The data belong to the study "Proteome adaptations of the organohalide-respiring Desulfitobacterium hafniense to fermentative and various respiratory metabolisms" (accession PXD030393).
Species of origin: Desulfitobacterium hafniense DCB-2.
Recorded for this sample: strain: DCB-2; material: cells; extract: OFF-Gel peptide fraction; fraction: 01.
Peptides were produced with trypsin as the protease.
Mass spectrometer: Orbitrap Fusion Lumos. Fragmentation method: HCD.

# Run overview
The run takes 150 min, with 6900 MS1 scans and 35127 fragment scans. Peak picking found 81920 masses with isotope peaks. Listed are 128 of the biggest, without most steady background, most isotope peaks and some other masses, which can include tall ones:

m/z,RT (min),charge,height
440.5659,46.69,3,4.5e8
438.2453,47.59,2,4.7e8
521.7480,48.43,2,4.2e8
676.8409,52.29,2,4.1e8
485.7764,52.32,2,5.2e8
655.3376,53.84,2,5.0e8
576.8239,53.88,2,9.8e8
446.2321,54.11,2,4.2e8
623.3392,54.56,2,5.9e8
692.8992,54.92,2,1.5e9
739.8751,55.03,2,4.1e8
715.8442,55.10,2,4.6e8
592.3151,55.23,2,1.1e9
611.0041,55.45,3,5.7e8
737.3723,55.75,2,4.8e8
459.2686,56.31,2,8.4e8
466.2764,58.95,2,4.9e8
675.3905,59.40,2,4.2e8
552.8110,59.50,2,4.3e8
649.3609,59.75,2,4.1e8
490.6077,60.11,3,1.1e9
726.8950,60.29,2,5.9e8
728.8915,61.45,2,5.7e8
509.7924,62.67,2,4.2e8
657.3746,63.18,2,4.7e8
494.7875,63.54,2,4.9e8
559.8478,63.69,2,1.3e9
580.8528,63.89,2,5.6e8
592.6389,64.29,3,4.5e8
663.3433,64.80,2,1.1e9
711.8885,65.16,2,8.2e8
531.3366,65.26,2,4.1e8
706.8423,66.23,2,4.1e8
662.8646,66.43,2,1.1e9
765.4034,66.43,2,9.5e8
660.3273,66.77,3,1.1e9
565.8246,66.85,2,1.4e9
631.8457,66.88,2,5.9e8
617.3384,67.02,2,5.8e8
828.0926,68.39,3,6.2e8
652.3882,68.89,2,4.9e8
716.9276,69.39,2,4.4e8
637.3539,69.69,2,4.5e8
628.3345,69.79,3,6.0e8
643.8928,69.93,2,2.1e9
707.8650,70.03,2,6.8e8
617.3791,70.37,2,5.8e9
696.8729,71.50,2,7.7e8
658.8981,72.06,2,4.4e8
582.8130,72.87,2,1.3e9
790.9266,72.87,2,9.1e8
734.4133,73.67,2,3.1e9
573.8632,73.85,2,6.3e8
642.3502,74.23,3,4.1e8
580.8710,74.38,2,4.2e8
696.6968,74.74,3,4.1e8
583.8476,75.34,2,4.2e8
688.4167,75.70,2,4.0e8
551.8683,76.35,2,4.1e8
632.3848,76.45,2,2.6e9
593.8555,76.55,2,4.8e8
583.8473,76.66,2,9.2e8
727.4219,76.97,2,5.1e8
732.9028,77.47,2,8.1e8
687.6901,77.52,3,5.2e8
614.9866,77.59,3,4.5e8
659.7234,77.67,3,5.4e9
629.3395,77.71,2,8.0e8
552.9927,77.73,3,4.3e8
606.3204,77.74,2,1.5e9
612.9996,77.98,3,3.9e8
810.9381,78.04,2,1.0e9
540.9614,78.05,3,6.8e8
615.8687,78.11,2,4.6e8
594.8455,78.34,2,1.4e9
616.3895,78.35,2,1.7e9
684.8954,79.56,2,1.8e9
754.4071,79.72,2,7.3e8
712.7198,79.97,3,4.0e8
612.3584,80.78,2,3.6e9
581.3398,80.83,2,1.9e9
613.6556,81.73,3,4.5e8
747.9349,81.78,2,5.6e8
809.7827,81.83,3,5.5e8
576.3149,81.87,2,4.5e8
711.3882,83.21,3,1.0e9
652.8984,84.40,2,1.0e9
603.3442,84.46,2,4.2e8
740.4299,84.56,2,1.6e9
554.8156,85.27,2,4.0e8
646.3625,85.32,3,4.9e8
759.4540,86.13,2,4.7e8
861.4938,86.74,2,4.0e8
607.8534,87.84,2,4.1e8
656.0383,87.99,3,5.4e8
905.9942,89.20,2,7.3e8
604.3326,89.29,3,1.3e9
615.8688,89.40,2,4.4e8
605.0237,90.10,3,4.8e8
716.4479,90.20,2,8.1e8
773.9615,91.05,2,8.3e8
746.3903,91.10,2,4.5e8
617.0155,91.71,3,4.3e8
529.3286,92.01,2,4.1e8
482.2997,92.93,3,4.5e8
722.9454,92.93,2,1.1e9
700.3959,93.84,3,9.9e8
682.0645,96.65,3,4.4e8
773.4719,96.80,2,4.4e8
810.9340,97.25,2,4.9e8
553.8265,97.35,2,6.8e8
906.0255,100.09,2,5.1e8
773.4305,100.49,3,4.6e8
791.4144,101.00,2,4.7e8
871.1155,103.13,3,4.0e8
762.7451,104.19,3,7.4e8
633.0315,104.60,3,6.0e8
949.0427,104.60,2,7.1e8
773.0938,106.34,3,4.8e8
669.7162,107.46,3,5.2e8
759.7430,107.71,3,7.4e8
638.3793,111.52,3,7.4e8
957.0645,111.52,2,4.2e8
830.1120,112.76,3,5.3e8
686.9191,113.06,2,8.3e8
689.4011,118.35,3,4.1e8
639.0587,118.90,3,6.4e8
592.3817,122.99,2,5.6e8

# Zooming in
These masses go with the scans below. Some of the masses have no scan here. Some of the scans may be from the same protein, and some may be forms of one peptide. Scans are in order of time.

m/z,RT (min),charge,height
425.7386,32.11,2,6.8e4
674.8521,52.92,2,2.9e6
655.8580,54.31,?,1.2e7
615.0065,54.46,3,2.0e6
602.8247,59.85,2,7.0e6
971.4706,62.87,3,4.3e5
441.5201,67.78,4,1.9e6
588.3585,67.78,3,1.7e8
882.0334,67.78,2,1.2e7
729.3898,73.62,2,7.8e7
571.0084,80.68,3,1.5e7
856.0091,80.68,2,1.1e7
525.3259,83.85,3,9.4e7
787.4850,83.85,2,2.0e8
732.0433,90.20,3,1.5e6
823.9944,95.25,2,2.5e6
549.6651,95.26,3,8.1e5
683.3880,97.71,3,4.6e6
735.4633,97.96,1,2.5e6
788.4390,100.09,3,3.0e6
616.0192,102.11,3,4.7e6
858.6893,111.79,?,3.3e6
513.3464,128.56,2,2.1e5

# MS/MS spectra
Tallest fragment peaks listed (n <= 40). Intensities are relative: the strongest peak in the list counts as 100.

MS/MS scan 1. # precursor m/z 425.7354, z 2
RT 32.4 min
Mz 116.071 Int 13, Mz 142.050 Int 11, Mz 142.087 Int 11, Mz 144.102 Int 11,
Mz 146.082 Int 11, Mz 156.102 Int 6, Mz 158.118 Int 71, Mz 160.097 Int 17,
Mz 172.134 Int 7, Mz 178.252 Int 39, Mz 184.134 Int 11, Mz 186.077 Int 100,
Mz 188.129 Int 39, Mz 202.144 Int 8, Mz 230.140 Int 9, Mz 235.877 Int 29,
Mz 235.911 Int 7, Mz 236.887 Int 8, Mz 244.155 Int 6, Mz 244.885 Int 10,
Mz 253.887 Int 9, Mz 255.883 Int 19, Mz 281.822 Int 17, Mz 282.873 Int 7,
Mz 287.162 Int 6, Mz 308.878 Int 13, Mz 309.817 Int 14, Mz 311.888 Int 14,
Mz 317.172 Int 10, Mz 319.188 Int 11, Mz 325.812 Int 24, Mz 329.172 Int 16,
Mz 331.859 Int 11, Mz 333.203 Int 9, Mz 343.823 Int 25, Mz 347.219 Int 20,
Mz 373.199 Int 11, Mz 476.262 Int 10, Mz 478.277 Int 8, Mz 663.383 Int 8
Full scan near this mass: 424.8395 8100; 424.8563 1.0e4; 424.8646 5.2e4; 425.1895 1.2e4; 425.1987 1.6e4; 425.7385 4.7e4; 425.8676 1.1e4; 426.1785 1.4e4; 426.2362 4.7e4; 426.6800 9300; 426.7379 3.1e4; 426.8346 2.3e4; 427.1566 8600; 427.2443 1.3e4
Assignment: no confident match

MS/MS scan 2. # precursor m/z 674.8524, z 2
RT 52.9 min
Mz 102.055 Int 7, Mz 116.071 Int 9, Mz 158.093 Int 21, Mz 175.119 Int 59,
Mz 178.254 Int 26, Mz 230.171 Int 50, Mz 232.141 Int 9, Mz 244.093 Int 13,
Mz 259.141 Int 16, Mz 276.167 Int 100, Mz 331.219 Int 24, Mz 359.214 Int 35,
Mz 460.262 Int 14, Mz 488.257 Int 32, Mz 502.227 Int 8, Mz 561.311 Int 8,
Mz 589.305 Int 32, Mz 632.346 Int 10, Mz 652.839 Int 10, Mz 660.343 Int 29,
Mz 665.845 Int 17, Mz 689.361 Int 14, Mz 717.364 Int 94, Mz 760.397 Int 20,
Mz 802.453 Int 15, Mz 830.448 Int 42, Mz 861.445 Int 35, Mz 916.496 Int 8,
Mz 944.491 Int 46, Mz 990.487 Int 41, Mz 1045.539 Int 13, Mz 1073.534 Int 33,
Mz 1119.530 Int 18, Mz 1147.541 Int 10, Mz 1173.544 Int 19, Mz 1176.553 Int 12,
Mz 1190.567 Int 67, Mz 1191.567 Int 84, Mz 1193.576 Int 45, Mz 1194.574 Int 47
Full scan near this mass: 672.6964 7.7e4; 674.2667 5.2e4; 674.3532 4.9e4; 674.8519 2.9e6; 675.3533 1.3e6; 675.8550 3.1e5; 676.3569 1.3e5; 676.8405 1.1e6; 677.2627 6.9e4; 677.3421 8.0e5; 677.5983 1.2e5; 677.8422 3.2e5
Assignment: [+229.1629]-EETAGLNETR
Conf.: 99%
Protein: ATP-dependent helicase/deoxyribonuclease subunit B (addB, B8FXD8)
Matched peaks:
immonium E 102.055
y1-17 158.093
y1 175.119
cleaved tag 230.171
NE internal 244.093
y2-17 259.141
y2 276.167
a1 331.219
b1 359.214
a2 460.262
b2 488.257
y4-17 502.227
a3 561.311
b3 589.305
a4 632.346
b4 660.343
precursor-18(2+) 665.845
y6 689.361
b5 717.364
y7 760.397
a6 802.453
b6 830.448
y8 861.445
a7 916.496
b7 944.491
y9 990.487
a8 1045.539
b8 1073.534

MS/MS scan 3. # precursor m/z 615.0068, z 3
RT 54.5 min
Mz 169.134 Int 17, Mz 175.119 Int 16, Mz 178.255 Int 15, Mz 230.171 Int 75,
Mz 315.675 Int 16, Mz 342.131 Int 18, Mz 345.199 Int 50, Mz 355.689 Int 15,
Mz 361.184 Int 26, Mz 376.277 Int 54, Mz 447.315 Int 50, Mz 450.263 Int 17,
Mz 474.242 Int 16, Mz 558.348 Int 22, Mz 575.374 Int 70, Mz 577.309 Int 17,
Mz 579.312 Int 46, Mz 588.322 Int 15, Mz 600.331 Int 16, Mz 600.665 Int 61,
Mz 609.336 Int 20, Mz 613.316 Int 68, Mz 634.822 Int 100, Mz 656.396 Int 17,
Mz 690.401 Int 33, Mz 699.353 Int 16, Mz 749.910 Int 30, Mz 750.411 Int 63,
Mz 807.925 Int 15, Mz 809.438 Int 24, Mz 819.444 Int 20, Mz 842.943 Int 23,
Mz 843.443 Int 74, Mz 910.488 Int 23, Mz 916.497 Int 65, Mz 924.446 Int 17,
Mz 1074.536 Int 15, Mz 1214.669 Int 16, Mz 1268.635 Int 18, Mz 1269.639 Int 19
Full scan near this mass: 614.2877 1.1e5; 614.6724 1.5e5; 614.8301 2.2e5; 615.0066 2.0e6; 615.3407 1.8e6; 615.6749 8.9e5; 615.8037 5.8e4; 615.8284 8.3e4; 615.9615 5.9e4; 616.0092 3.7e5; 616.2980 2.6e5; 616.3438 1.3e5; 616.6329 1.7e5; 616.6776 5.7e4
Assignment: [+229.1629]-DERPVTPEDQAK[+229.1629]
Conf.: 99%
Protein: DNA polymerase IV (dinB, B8G1R4)
Matched peaks:
cleaved tag 230.171
b3(2+) 315.675
PED internal 342.131
b1 345.199
b4-17(2+) 355.689
y1 376.277
y2 447.315
b2 474.242
y3-17 558.348
y3 575.374
b8(2+) 577.309
precursor-17(3+) 609.336
b3-17 613.316
b9(2+) 634.822
y4 690.401
y11(2+) 749.910
b5-17 809.438
y5 819.444
b6-17 910.488
y6 916.497
b9 1268.635
b9 iso1 1269.639

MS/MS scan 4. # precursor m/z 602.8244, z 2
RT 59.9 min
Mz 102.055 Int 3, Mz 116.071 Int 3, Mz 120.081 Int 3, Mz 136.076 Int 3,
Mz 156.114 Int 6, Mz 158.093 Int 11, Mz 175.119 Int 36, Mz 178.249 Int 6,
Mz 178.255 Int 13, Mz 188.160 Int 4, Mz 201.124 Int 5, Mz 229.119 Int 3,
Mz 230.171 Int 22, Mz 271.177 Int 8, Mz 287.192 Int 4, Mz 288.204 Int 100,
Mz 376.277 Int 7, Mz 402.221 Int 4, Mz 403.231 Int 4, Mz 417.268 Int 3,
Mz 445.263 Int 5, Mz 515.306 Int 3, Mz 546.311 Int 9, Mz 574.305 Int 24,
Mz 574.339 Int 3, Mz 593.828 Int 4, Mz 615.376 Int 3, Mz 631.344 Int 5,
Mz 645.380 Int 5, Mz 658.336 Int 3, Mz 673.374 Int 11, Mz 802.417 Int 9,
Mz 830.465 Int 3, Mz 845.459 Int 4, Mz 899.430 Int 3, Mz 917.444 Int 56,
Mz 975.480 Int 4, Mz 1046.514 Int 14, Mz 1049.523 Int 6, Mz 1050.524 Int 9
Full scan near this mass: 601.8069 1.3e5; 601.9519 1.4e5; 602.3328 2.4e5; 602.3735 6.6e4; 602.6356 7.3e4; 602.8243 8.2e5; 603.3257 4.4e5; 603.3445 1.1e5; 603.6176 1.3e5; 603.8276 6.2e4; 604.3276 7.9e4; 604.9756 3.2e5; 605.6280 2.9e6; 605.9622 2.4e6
Assignment: [+229.1629]-GGTEVEN[+0.9840]LR
Conf.: 99%
Protein: Small ribosomal subunit protein uS3 (rpsC, B8G1X2)
Matched peaks:
immonium E 102.055
y1-17 158.093
y1 175.119
EV-28 internal 201.124
EV internal 229.119
cleaved tag 230.171
y2-17 271.177
b1 287.192
y2 288.204
y3 403.231
a3 417.268
b3 445.263
a4 546.311
b4 574.305
y5 631.344
a5 645.380
b5 673.374
b6 802.417
b7-18 899.430
b7 917.444

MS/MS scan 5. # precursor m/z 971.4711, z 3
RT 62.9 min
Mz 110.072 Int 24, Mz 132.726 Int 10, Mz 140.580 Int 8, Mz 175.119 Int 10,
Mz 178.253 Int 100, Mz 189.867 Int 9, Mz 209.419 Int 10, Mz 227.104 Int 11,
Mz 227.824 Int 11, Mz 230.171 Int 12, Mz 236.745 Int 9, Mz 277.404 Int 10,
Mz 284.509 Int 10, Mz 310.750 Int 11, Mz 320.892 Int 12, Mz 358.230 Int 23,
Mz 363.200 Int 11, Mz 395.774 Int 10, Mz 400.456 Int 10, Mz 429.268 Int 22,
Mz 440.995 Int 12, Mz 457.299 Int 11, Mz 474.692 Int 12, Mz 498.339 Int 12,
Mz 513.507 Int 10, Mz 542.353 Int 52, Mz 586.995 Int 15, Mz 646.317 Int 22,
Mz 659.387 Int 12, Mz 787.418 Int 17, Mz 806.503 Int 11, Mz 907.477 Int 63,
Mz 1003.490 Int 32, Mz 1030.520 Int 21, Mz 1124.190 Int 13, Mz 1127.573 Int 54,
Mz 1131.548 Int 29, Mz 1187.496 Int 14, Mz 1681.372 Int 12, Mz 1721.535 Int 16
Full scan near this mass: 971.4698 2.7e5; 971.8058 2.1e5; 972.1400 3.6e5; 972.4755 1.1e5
Assignment: [+229.1629]-VQSQDSEQYPEQHPPTSVPGETSR
Conf.: 90%
Protein: ATP-dependent helicase/deoxyribonuclease subunit B (addB, B8FXD8)
Matched peaks:
immonium H 110.072
y1 175.119
cleaved tag 230.171
y3 363.200
b2 457.299
y6 646.317
b5 787.418
b7 1003.490
y10 1030.520
y11 1127.573
b8 1131.548

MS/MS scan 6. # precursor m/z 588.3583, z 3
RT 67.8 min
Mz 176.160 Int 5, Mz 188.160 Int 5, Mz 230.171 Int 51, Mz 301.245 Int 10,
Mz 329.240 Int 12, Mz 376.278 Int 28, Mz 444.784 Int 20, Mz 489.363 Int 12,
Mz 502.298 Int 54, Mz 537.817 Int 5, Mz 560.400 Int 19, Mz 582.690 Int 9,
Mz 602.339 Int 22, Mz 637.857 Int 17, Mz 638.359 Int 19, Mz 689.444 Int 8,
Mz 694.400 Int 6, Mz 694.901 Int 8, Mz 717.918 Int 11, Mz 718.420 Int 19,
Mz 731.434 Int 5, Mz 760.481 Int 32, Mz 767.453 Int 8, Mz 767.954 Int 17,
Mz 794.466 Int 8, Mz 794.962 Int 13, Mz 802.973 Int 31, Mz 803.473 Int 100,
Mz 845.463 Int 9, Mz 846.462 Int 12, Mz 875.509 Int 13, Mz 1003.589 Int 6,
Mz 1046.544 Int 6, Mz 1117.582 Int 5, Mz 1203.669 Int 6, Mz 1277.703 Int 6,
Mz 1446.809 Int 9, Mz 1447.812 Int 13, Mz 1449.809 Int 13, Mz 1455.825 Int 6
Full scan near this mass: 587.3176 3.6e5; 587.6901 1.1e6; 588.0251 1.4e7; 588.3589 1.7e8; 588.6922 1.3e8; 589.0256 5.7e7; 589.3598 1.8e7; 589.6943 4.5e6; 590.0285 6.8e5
Assignment: [+229.1629]-VSK[+229.1629]DDAEAIK[+229.1629]
Conf.: 99%
Protein: Large ribosomal subunit protein bL12 (rplL, B8G1V3)
Matched peaks:
cleaved tag 230.171
a1 301.245
b1 329.240
y1 376.278
b4(2+) 444.784
y2 489.363
b5(2+) 502.298
b6(2+) 537.817
y3 560.400
b7(2+) 602.339
b8(2+) 637.857
b8(2+) iso1 638.359
y4 689.444
b9(2+) 694.400
b9(2+) iso1 694.901
y9(2+) 717.918
y9(2+) iso1 718.420
y5 760.481
y6 875.509
b5 1003.589
b7 1203.669

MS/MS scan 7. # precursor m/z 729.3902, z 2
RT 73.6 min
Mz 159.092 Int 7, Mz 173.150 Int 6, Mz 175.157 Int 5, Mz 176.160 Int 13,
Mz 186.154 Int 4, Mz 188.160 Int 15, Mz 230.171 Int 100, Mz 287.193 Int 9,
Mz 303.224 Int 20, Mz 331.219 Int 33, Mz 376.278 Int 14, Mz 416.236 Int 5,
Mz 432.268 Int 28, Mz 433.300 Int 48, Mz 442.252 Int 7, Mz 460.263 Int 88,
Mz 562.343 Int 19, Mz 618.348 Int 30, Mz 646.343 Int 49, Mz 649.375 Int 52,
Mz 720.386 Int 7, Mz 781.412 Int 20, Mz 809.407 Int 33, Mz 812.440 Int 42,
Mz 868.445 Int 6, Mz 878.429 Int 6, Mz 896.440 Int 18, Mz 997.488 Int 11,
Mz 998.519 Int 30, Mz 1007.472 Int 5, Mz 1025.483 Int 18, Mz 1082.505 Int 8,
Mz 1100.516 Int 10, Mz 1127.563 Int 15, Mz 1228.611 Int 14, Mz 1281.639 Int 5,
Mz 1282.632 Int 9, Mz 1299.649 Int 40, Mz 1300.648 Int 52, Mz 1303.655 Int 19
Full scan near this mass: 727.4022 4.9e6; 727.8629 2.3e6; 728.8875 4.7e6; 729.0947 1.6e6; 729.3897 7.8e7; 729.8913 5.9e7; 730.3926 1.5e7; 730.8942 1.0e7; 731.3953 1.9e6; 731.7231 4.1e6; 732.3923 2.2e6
Assignment: [+229.1629]-TEWYSEGK[+229.1629]
Conf.: 99%
Protein: Small ribosomal subunit protein uS3 (rpsC, B8G1X2)
Matched peaks:
immonium W 159.092
cleaved tag 230.171
a1 303.224
b1 331.219
y1 376.278
a2 432.268
y2 433.300
b2-18 442.252
b2 460.263
y3 562.343
a3 618.348
b3 646.343
y4 649.375
precursor-18(2+) 720.386
a4 781.412
b4 809.407
y5 812.440
a5 868.445
b5-18 878.429
b5 896.440
a6 997.488
y6 998.519
b6-18 1007.472
b6 1025.483
b7 1082.505
y7 1127.563

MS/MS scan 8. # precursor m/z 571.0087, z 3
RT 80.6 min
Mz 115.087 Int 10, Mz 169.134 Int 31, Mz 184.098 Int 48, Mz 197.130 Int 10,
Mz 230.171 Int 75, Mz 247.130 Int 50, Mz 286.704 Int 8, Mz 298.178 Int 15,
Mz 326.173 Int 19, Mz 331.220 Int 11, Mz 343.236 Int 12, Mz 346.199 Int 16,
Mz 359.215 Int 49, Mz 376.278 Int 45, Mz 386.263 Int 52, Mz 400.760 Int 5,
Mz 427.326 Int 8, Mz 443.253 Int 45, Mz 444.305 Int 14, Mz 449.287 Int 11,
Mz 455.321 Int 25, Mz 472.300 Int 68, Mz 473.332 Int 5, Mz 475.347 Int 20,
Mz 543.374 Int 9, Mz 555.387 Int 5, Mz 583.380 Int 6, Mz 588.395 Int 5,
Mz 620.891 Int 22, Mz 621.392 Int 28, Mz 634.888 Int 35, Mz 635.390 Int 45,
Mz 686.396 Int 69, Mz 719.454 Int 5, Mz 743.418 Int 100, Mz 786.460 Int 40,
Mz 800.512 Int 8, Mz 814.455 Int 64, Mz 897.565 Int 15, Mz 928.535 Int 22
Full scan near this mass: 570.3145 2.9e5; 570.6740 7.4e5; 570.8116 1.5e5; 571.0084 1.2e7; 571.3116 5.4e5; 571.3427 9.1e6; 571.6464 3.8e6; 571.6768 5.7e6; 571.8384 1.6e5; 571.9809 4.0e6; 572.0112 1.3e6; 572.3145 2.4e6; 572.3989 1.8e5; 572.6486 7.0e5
Assignment: [+229.1629]-ELVDGAPK[+100.0160]PVK[+229.1629]
Conf.: 90%
Protein: Large ribosomal subunit protein bL12 (rplL, B8G1V3)
Matched peaks:
PV-28 internal 169.134
PV internal 197.130
cleaved tag 230.171
y3(2+) 286.704
PK[+100.0160]-28 internal 298.178
PK[+100.0160] internal 326.173
a1 331.220
b1 359.215
y1 376.278
y4(2+) 400.760
a2 444.305
y5(2+) 449.287
b2 472.300
y2 475.347
a3 543.374
b4 686.396
b5 743.418
a6 786.460
y4 800.512
b6 814.455
y5 897.565

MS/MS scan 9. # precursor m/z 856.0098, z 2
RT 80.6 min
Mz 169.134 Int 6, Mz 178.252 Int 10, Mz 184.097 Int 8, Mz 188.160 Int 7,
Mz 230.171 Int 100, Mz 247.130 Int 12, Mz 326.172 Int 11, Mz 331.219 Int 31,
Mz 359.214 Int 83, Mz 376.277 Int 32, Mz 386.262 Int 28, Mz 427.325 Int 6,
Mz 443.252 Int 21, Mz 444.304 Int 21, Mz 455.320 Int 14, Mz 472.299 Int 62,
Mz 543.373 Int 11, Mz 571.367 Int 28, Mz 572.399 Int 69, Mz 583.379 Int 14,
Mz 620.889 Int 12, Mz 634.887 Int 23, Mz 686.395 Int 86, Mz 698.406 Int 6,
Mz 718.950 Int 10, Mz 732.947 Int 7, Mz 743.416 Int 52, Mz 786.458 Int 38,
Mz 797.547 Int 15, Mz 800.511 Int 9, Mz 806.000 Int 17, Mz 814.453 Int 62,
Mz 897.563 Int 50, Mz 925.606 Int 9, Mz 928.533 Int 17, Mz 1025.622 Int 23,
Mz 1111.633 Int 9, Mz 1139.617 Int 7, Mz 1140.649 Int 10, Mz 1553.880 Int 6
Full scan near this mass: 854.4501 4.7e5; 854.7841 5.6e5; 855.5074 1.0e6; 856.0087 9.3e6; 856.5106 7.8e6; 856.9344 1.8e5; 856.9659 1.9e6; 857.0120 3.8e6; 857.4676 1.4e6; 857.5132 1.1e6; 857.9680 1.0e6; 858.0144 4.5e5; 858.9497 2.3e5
Same neutral mass as scan 8, at another charge and at about the same time. Recurring here: scan 8's b1, b2, b4, b5, b6, y1, y4 and y5.
Assignment: [+229.1629]-ELVDGAPK[+100.0160]PVK[+229.1629]
Conf.: 90%
Protein: Large ribosomal subunit protein bL12 (rplL, B8G1V3)
Matched peaks:
cleaved tag 230.171
PK[+100.0160] internal 326.172
a1 331.219
b1 359.214
y1 376.277
a2 444.304
b2 472.299
a3 543.373
b3 571.367
y3 572.399
b4 686.395
b5 743.416
a6 786.458
y4 800.511
b6 814.453
y5 897.563
y7 1025.622
b8 1139.617
y8 1140.649

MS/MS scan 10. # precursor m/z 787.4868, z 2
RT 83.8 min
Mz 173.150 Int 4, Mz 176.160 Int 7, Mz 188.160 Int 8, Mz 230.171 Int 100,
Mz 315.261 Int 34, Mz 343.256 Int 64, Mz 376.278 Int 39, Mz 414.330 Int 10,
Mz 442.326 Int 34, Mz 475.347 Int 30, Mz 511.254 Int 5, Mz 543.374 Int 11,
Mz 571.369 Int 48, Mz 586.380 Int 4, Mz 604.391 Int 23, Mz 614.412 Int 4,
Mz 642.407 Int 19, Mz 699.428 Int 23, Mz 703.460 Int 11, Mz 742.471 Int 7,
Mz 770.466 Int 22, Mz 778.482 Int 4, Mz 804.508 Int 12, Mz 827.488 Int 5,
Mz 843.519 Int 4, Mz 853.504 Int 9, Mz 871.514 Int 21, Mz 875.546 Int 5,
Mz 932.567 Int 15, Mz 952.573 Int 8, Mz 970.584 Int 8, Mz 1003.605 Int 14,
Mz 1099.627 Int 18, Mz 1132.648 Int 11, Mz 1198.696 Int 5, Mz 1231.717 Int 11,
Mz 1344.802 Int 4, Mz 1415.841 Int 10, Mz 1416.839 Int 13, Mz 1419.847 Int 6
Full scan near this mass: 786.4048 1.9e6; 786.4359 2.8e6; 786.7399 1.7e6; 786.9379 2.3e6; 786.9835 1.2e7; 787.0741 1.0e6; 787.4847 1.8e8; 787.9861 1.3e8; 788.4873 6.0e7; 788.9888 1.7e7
Assignment: [+229.1629]-LVEAGATVEVK[+229.1629]
Conf.: 99%
Protein: Large ribosomal subunit protein bL12 (rplL, B8G1V3)
Matched peaks:
cleaved tag 230.171
a1 315.261
b1 343.256
y1 376.278
a2 414.330
b2 442.326
y2 475.347
a3 543.374
b3 571.369
y3-18 586.380
y3 604.391
a4 614.412
b4 642.407
b5 699.428
y4 703.460
a6 742.471
b6 770.466
precursor-18(2+) 778.482
y5 804.508
a7 843.519
b7-18 853.504
b7 871.514
y6 875.546
y7 932.567
b8-18 952.573
b8 970.584
y8 1003.605
b9 1099.627
y9 1132.648
b10 1198.696
y10 1231.717

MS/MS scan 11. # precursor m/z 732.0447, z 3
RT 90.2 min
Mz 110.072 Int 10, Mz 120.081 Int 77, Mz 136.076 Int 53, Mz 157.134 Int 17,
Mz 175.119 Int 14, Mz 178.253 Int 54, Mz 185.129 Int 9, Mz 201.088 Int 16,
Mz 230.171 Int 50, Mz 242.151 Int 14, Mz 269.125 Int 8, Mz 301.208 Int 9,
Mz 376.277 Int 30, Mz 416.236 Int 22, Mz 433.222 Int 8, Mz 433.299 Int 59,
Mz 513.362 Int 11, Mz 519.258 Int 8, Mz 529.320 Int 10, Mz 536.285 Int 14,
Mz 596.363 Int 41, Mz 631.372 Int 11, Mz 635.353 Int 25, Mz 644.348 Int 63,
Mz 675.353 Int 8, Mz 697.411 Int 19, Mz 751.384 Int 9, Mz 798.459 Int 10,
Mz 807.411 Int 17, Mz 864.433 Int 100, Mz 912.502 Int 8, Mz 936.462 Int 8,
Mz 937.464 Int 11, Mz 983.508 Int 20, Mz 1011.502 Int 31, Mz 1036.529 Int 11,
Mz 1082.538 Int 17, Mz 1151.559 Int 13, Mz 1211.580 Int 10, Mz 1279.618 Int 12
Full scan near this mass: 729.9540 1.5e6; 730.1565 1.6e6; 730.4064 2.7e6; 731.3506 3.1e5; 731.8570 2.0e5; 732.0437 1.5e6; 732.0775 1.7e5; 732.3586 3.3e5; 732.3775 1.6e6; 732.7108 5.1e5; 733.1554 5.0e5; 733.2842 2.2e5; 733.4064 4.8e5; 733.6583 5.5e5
Assignment: [+229.1629]-ADIDYGFAEANTTYGK[+229.1629]
Conf.: 99%
Protein: Small ribosomal subunit protein uS3 (rpsC, B8G1X2)
Matched peaks:
immonium F 120.081
immonium Y 136.076
AE internal 201.088
cleaved tag 230.171
b1 301.208
y1 376.277
b2 416.236
y2 433.299
b3 529.320
y3 596.363
b4 644.348
y4 697.411
y5 798.459
b5 807.411
b6 864.433
y6 912.502
a7 983.508
b7 1011.502
b8 1082.538
b9 1211.580

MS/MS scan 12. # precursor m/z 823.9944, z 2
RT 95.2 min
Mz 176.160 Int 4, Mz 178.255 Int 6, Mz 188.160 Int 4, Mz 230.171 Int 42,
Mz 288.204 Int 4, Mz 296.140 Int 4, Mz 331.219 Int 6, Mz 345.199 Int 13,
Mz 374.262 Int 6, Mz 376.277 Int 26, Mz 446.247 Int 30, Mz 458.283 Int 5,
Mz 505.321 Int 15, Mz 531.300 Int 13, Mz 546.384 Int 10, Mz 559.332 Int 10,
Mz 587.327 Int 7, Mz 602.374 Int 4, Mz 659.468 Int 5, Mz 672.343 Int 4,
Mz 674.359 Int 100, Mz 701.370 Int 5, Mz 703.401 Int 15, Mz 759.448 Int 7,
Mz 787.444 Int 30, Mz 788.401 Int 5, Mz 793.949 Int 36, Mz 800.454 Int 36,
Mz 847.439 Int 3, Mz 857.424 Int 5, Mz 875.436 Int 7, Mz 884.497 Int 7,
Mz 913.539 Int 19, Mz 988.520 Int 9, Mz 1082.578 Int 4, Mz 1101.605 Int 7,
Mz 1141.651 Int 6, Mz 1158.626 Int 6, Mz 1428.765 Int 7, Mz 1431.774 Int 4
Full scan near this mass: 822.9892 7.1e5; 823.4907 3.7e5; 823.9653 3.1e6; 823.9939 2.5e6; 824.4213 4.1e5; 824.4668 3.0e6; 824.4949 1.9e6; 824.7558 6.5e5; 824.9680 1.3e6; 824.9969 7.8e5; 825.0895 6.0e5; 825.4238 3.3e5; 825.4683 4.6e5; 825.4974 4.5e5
Assignment: [+229.1629]-DLENSSLLGIK[+229.1629]
Conf.: 99%
Protein: ATP-dependent helicase/deoxyribonuclease subunit B (addB, B8FXD8)
Matched peaks:
cleaved tag 230.171
b1 345.199
y1 376.277
b2 458.283
y3 546.384
a3 559.332
b3 587.327
y4 659.468
b4 701.370
b5 788.401
a6 847.439
b6-18 857.424
b6 875.436
b7 988.520
b8 1101.605
b9 1158.626

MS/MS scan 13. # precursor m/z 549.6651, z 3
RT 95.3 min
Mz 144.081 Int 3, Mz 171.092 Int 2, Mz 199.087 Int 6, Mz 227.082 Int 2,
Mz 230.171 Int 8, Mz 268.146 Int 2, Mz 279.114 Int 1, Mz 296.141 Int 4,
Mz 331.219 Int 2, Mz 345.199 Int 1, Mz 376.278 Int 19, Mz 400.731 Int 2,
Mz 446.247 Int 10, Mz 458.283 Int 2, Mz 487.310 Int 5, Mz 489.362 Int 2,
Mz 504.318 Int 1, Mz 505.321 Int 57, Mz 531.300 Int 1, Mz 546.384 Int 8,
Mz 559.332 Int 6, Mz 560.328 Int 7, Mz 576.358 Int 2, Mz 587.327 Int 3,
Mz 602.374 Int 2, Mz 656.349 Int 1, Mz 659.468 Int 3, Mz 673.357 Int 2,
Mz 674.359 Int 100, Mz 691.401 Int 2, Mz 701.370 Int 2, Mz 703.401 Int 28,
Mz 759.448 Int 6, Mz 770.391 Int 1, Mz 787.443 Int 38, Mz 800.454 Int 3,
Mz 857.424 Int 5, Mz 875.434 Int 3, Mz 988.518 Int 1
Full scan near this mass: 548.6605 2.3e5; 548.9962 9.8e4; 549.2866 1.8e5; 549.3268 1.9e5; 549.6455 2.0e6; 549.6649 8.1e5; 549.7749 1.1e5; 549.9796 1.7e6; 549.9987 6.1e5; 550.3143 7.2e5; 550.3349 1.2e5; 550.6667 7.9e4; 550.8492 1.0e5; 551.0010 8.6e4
Same neutral mass as scan 12, in a different charge state and at about the same time. Shared peaks include that scan's b2, b3, b4, b6, b7, y1, y3 and y4.
Assignment: [+229.1629]-DLENSSLLGIK[+229.1629]
Conf.: 99%
Protein: ATP-dependent helicase/deoxyribonuclease subunit B (addB, B8FXD8)
Matched peaks:
cleaved tag 230.171
b1 345.199
y1 376.278
b2 458.283
y2 489.362
y3 546.384
a3 559.332
b3 587.327
y4 659.468
b4 701.370
b5-18 770.391
b6-18 857.424
b6 875.434
b7 988.518

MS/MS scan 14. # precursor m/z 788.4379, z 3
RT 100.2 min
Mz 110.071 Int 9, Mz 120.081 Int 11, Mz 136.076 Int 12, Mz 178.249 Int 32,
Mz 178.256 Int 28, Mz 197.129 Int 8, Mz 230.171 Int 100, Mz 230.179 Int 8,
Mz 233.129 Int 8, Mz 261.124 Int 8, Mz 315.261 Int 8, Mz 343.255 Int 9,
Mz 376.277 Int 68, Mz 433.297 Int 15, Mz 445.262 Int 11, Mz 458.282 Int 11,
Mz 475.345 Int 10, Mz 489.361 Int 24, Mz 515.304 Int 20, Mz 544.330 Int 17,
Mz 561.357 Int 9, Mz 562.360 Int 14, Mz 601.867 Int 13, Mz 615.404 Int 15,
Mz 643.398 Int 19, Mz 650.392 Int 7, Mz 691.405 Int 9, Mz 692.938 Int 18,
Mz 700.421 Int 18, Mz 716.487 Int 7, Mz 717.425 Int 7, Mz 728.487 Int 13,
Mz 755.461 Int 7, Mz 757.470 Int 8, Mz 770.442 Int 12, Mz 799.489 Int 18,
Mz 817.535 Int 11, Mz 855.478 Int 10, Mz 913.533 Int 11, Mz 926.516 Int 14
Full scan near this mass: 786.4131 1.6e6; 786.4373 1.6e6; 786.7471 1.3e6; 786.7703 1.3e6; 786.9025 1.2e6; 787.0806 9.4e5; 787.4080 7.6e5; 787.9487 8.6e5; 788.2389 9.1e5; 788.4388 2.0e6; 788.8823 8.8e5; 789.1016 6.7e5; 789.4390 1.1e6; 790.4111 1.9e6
Assignment: [+229.1629]-QSVVGVNM[+15.9949]DEEITNLIK[+229.1629]
Conf.: 99%
Protein: Flagellar hook-associated protein 1 (flgK, B8FTW0)
Matched peaks:
cleaved tag 230.171
y1 376.277
b2 445.262
y2 489.361
b3 544.330
a4 615.404
b4 643.398
b5 700.421
y4 716.487
b6 799.489
y5 817.535
b7 913.533

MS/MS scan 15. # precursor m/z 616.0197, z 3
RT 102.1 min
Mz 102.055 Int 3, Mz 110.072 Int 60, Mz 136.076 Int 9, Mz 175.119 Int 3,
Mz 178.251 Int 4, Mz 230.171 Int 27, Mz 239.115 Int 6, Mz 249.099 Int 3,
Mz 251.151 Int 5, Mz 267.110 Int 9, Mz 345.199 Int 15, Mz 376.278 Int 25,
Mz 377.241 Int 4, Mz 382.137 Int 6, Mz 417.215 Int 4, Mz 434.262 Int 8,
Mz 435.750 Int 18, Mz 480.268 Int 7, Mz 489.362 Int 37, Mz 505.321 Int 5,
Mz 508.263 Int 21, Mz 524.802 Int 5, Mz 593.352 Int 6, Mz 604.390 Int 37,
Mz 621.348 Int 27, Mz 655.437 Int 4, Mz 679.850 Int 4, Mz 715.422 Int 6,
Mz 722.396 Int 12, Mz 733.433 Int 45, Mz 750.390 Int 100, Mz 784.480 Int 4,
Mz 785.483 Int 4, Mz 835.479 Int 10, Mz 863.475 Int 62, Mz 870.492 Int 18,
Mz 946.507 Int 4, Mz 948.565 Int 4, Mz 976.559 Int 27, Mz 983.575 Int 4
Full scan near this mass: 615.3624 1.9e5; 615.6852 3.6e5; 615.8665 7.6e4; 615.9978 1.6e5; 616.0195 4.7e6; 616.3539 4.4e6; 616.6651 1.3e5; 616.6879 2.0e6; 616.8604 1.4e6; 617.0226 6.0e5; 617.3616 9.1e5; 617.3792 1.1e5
Assignment: [+229.1629]-N[+0.9840]YLELLHEDLK[+229.1629]
Conf.: 99%
Protein: Small ribosomal subunit protein uS3 (rpsC, B8G1X2)
Matched peaks:
immonium E 102.055
immonium H 110.072
immonium Y 136.076
cleaved tag 230.171
HE-28 internal 239.115
HE-18 internal 249.099
LH internal 251.151
HE internal 267.110
b1 345.199
y1 376.278
HED internal 382.137
y5(2+) 435.750
a2 480.268
y2 489.362
b2 508.263
a3 593.352
y3 604.390
b3 621.348
y4-18 715.422
a4 722.396
y4 733.433
b4 750.390
a5 835.479
b5 863.475
y5 870.492
a6 948.565
b6 976.559
y6 983.575

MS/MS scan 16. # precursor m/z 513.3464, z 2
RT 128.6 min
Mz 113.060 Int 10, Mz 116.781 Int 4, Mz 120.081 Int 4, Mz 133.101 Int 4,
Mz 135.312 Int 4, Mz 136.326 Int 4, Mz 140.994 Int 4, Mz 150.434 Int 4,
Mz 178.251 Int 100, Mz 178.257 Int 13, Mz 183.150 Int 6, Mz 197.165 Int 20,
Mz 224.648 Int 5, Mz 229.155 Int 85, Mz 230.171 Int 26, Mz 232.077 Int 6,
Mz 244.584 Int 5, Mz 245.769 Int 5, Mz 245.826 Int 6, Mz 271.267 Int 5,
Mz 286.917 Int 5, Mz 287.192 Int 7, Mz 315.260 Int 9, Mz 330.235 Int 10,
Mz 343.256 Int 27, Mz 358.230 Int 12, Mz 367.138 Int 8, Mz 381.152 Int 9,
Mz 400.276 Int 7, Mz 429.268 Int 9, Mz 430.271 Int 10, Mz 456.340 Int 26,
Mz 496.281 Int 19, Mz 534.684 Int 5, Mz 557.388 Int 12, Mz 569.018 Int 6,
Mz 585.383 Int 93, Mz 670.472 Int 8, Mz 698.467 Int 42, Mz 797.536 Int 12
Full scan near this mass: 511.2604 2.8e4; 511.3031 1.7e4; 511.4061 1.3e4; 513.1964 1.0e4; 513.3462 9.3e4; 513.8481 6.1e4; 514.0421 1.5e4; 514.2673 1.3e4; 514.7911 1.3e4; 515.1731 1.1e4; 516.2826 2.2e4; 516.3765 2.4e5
Assignment: [+229.1629]-LIELVPL
Conf.: 95%
Protein: Tyrosine--tRNA ligase (tyrS, B8FP71)
Matched peaks:
y2 229.155
cleaved tag 230.171
a1 315.260
b1 343.256
b2 456.340
a3 557.388
b3 585.383
a4 670.472
b4 698.467
b5 797.536

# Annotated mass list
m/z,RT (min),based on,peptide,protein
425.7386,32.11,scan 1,unknown,-
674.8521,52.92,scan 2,[+229.1629]-EETAGLNETR,addB
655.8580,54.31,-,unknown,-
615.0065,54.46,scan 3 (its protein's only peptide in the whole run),[+229.1629]-DERPVTPEDQAK[+229.1629],dinB (rests on one peptide)
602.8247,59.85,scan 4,[+229.1629]-GGTEVEN[+0.9840]LR,rpsC
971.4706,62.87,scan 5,[+229.1629]-VQSQDSEQYPEQHPPTSVPGETSR,addB
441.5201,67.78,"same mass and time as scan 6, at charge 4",[+229.1629]-VSK[+229.1629]DDAEAIK[+229.1629],rplL
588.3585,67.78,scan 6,[+229.1629]-VSK[+229.1629]DDAEAIK[+229.1629],rplL
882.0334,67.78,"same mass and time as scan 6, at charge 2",[+229.1629]-VSK[+229.1629]DDAEAIK[+229.1629],rplL
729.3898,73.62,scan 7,[+229.1629]-TEWYSEGK[+229.1629],rpsC
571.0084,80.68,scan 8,[+229.1629]-ELVDGAPK[+100.0160]PVK[+229.1629],rplL
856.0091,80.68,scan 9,[+229.1629]-ELVDGAPK[+100.0160]PVK[+229.1629],rplL
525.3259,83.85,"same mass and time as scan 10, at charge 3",[+229.1629]-LVEAGATVEVK[+229.1629],rplL
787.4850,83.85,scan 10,[+229.1629]-LVEAGATVEVK[+229.1629],rplL
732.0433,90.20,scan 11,[+229.1629]-ADIDYGFAEANTTYGK[+229.1629],rpsC
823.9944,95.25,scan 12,[+229.1629]-DLENSSLLGIK[+229.1629],addB
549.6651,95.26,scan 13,[+229.1629]-DLENSSLLGIK[+229.1629],addB
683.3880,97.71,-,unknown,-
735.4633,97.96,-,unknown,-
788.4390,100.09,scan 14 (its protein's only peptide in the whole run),[+229.1629]-QSVVGVNM[+15.9949]DEEITNLIK[+229.1629],flgK (rests on one peptide)
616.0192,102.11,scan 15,[+229.1629]-N[+0.9840]YLELLHEDLK[+229.1629],rpsC
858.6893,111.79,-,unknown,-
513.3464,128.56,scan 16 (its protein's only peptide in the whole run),[+229.1629]-LIELVPL,tyrS (rests on one peptide)

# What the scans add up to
- Scans 2, 5, 12 and 13: 3 peptides of ATP-dependent helicase/deoxyribonuclease subunit B (addB, B8FXD8). These scans cover residues 452-461, 1061-1071 and 1161-1184 of its 1218 residues.
- Scans 4, 7, 11 and 15: 4 peptides of Small ribosomal subunit protein uS3 (rpsC, B8G1X2). These scans cover residues 27-37, 79-87, 164-171 and 179-194 of its 219 residues.
- Scans 6, 8, 9 and 10: 3 peptides of Large ribosomal subunit protein bL12 (rplL, B8G1V3). These scans cover residues 89-99, 102-111 and 114-124 of its 124 residues.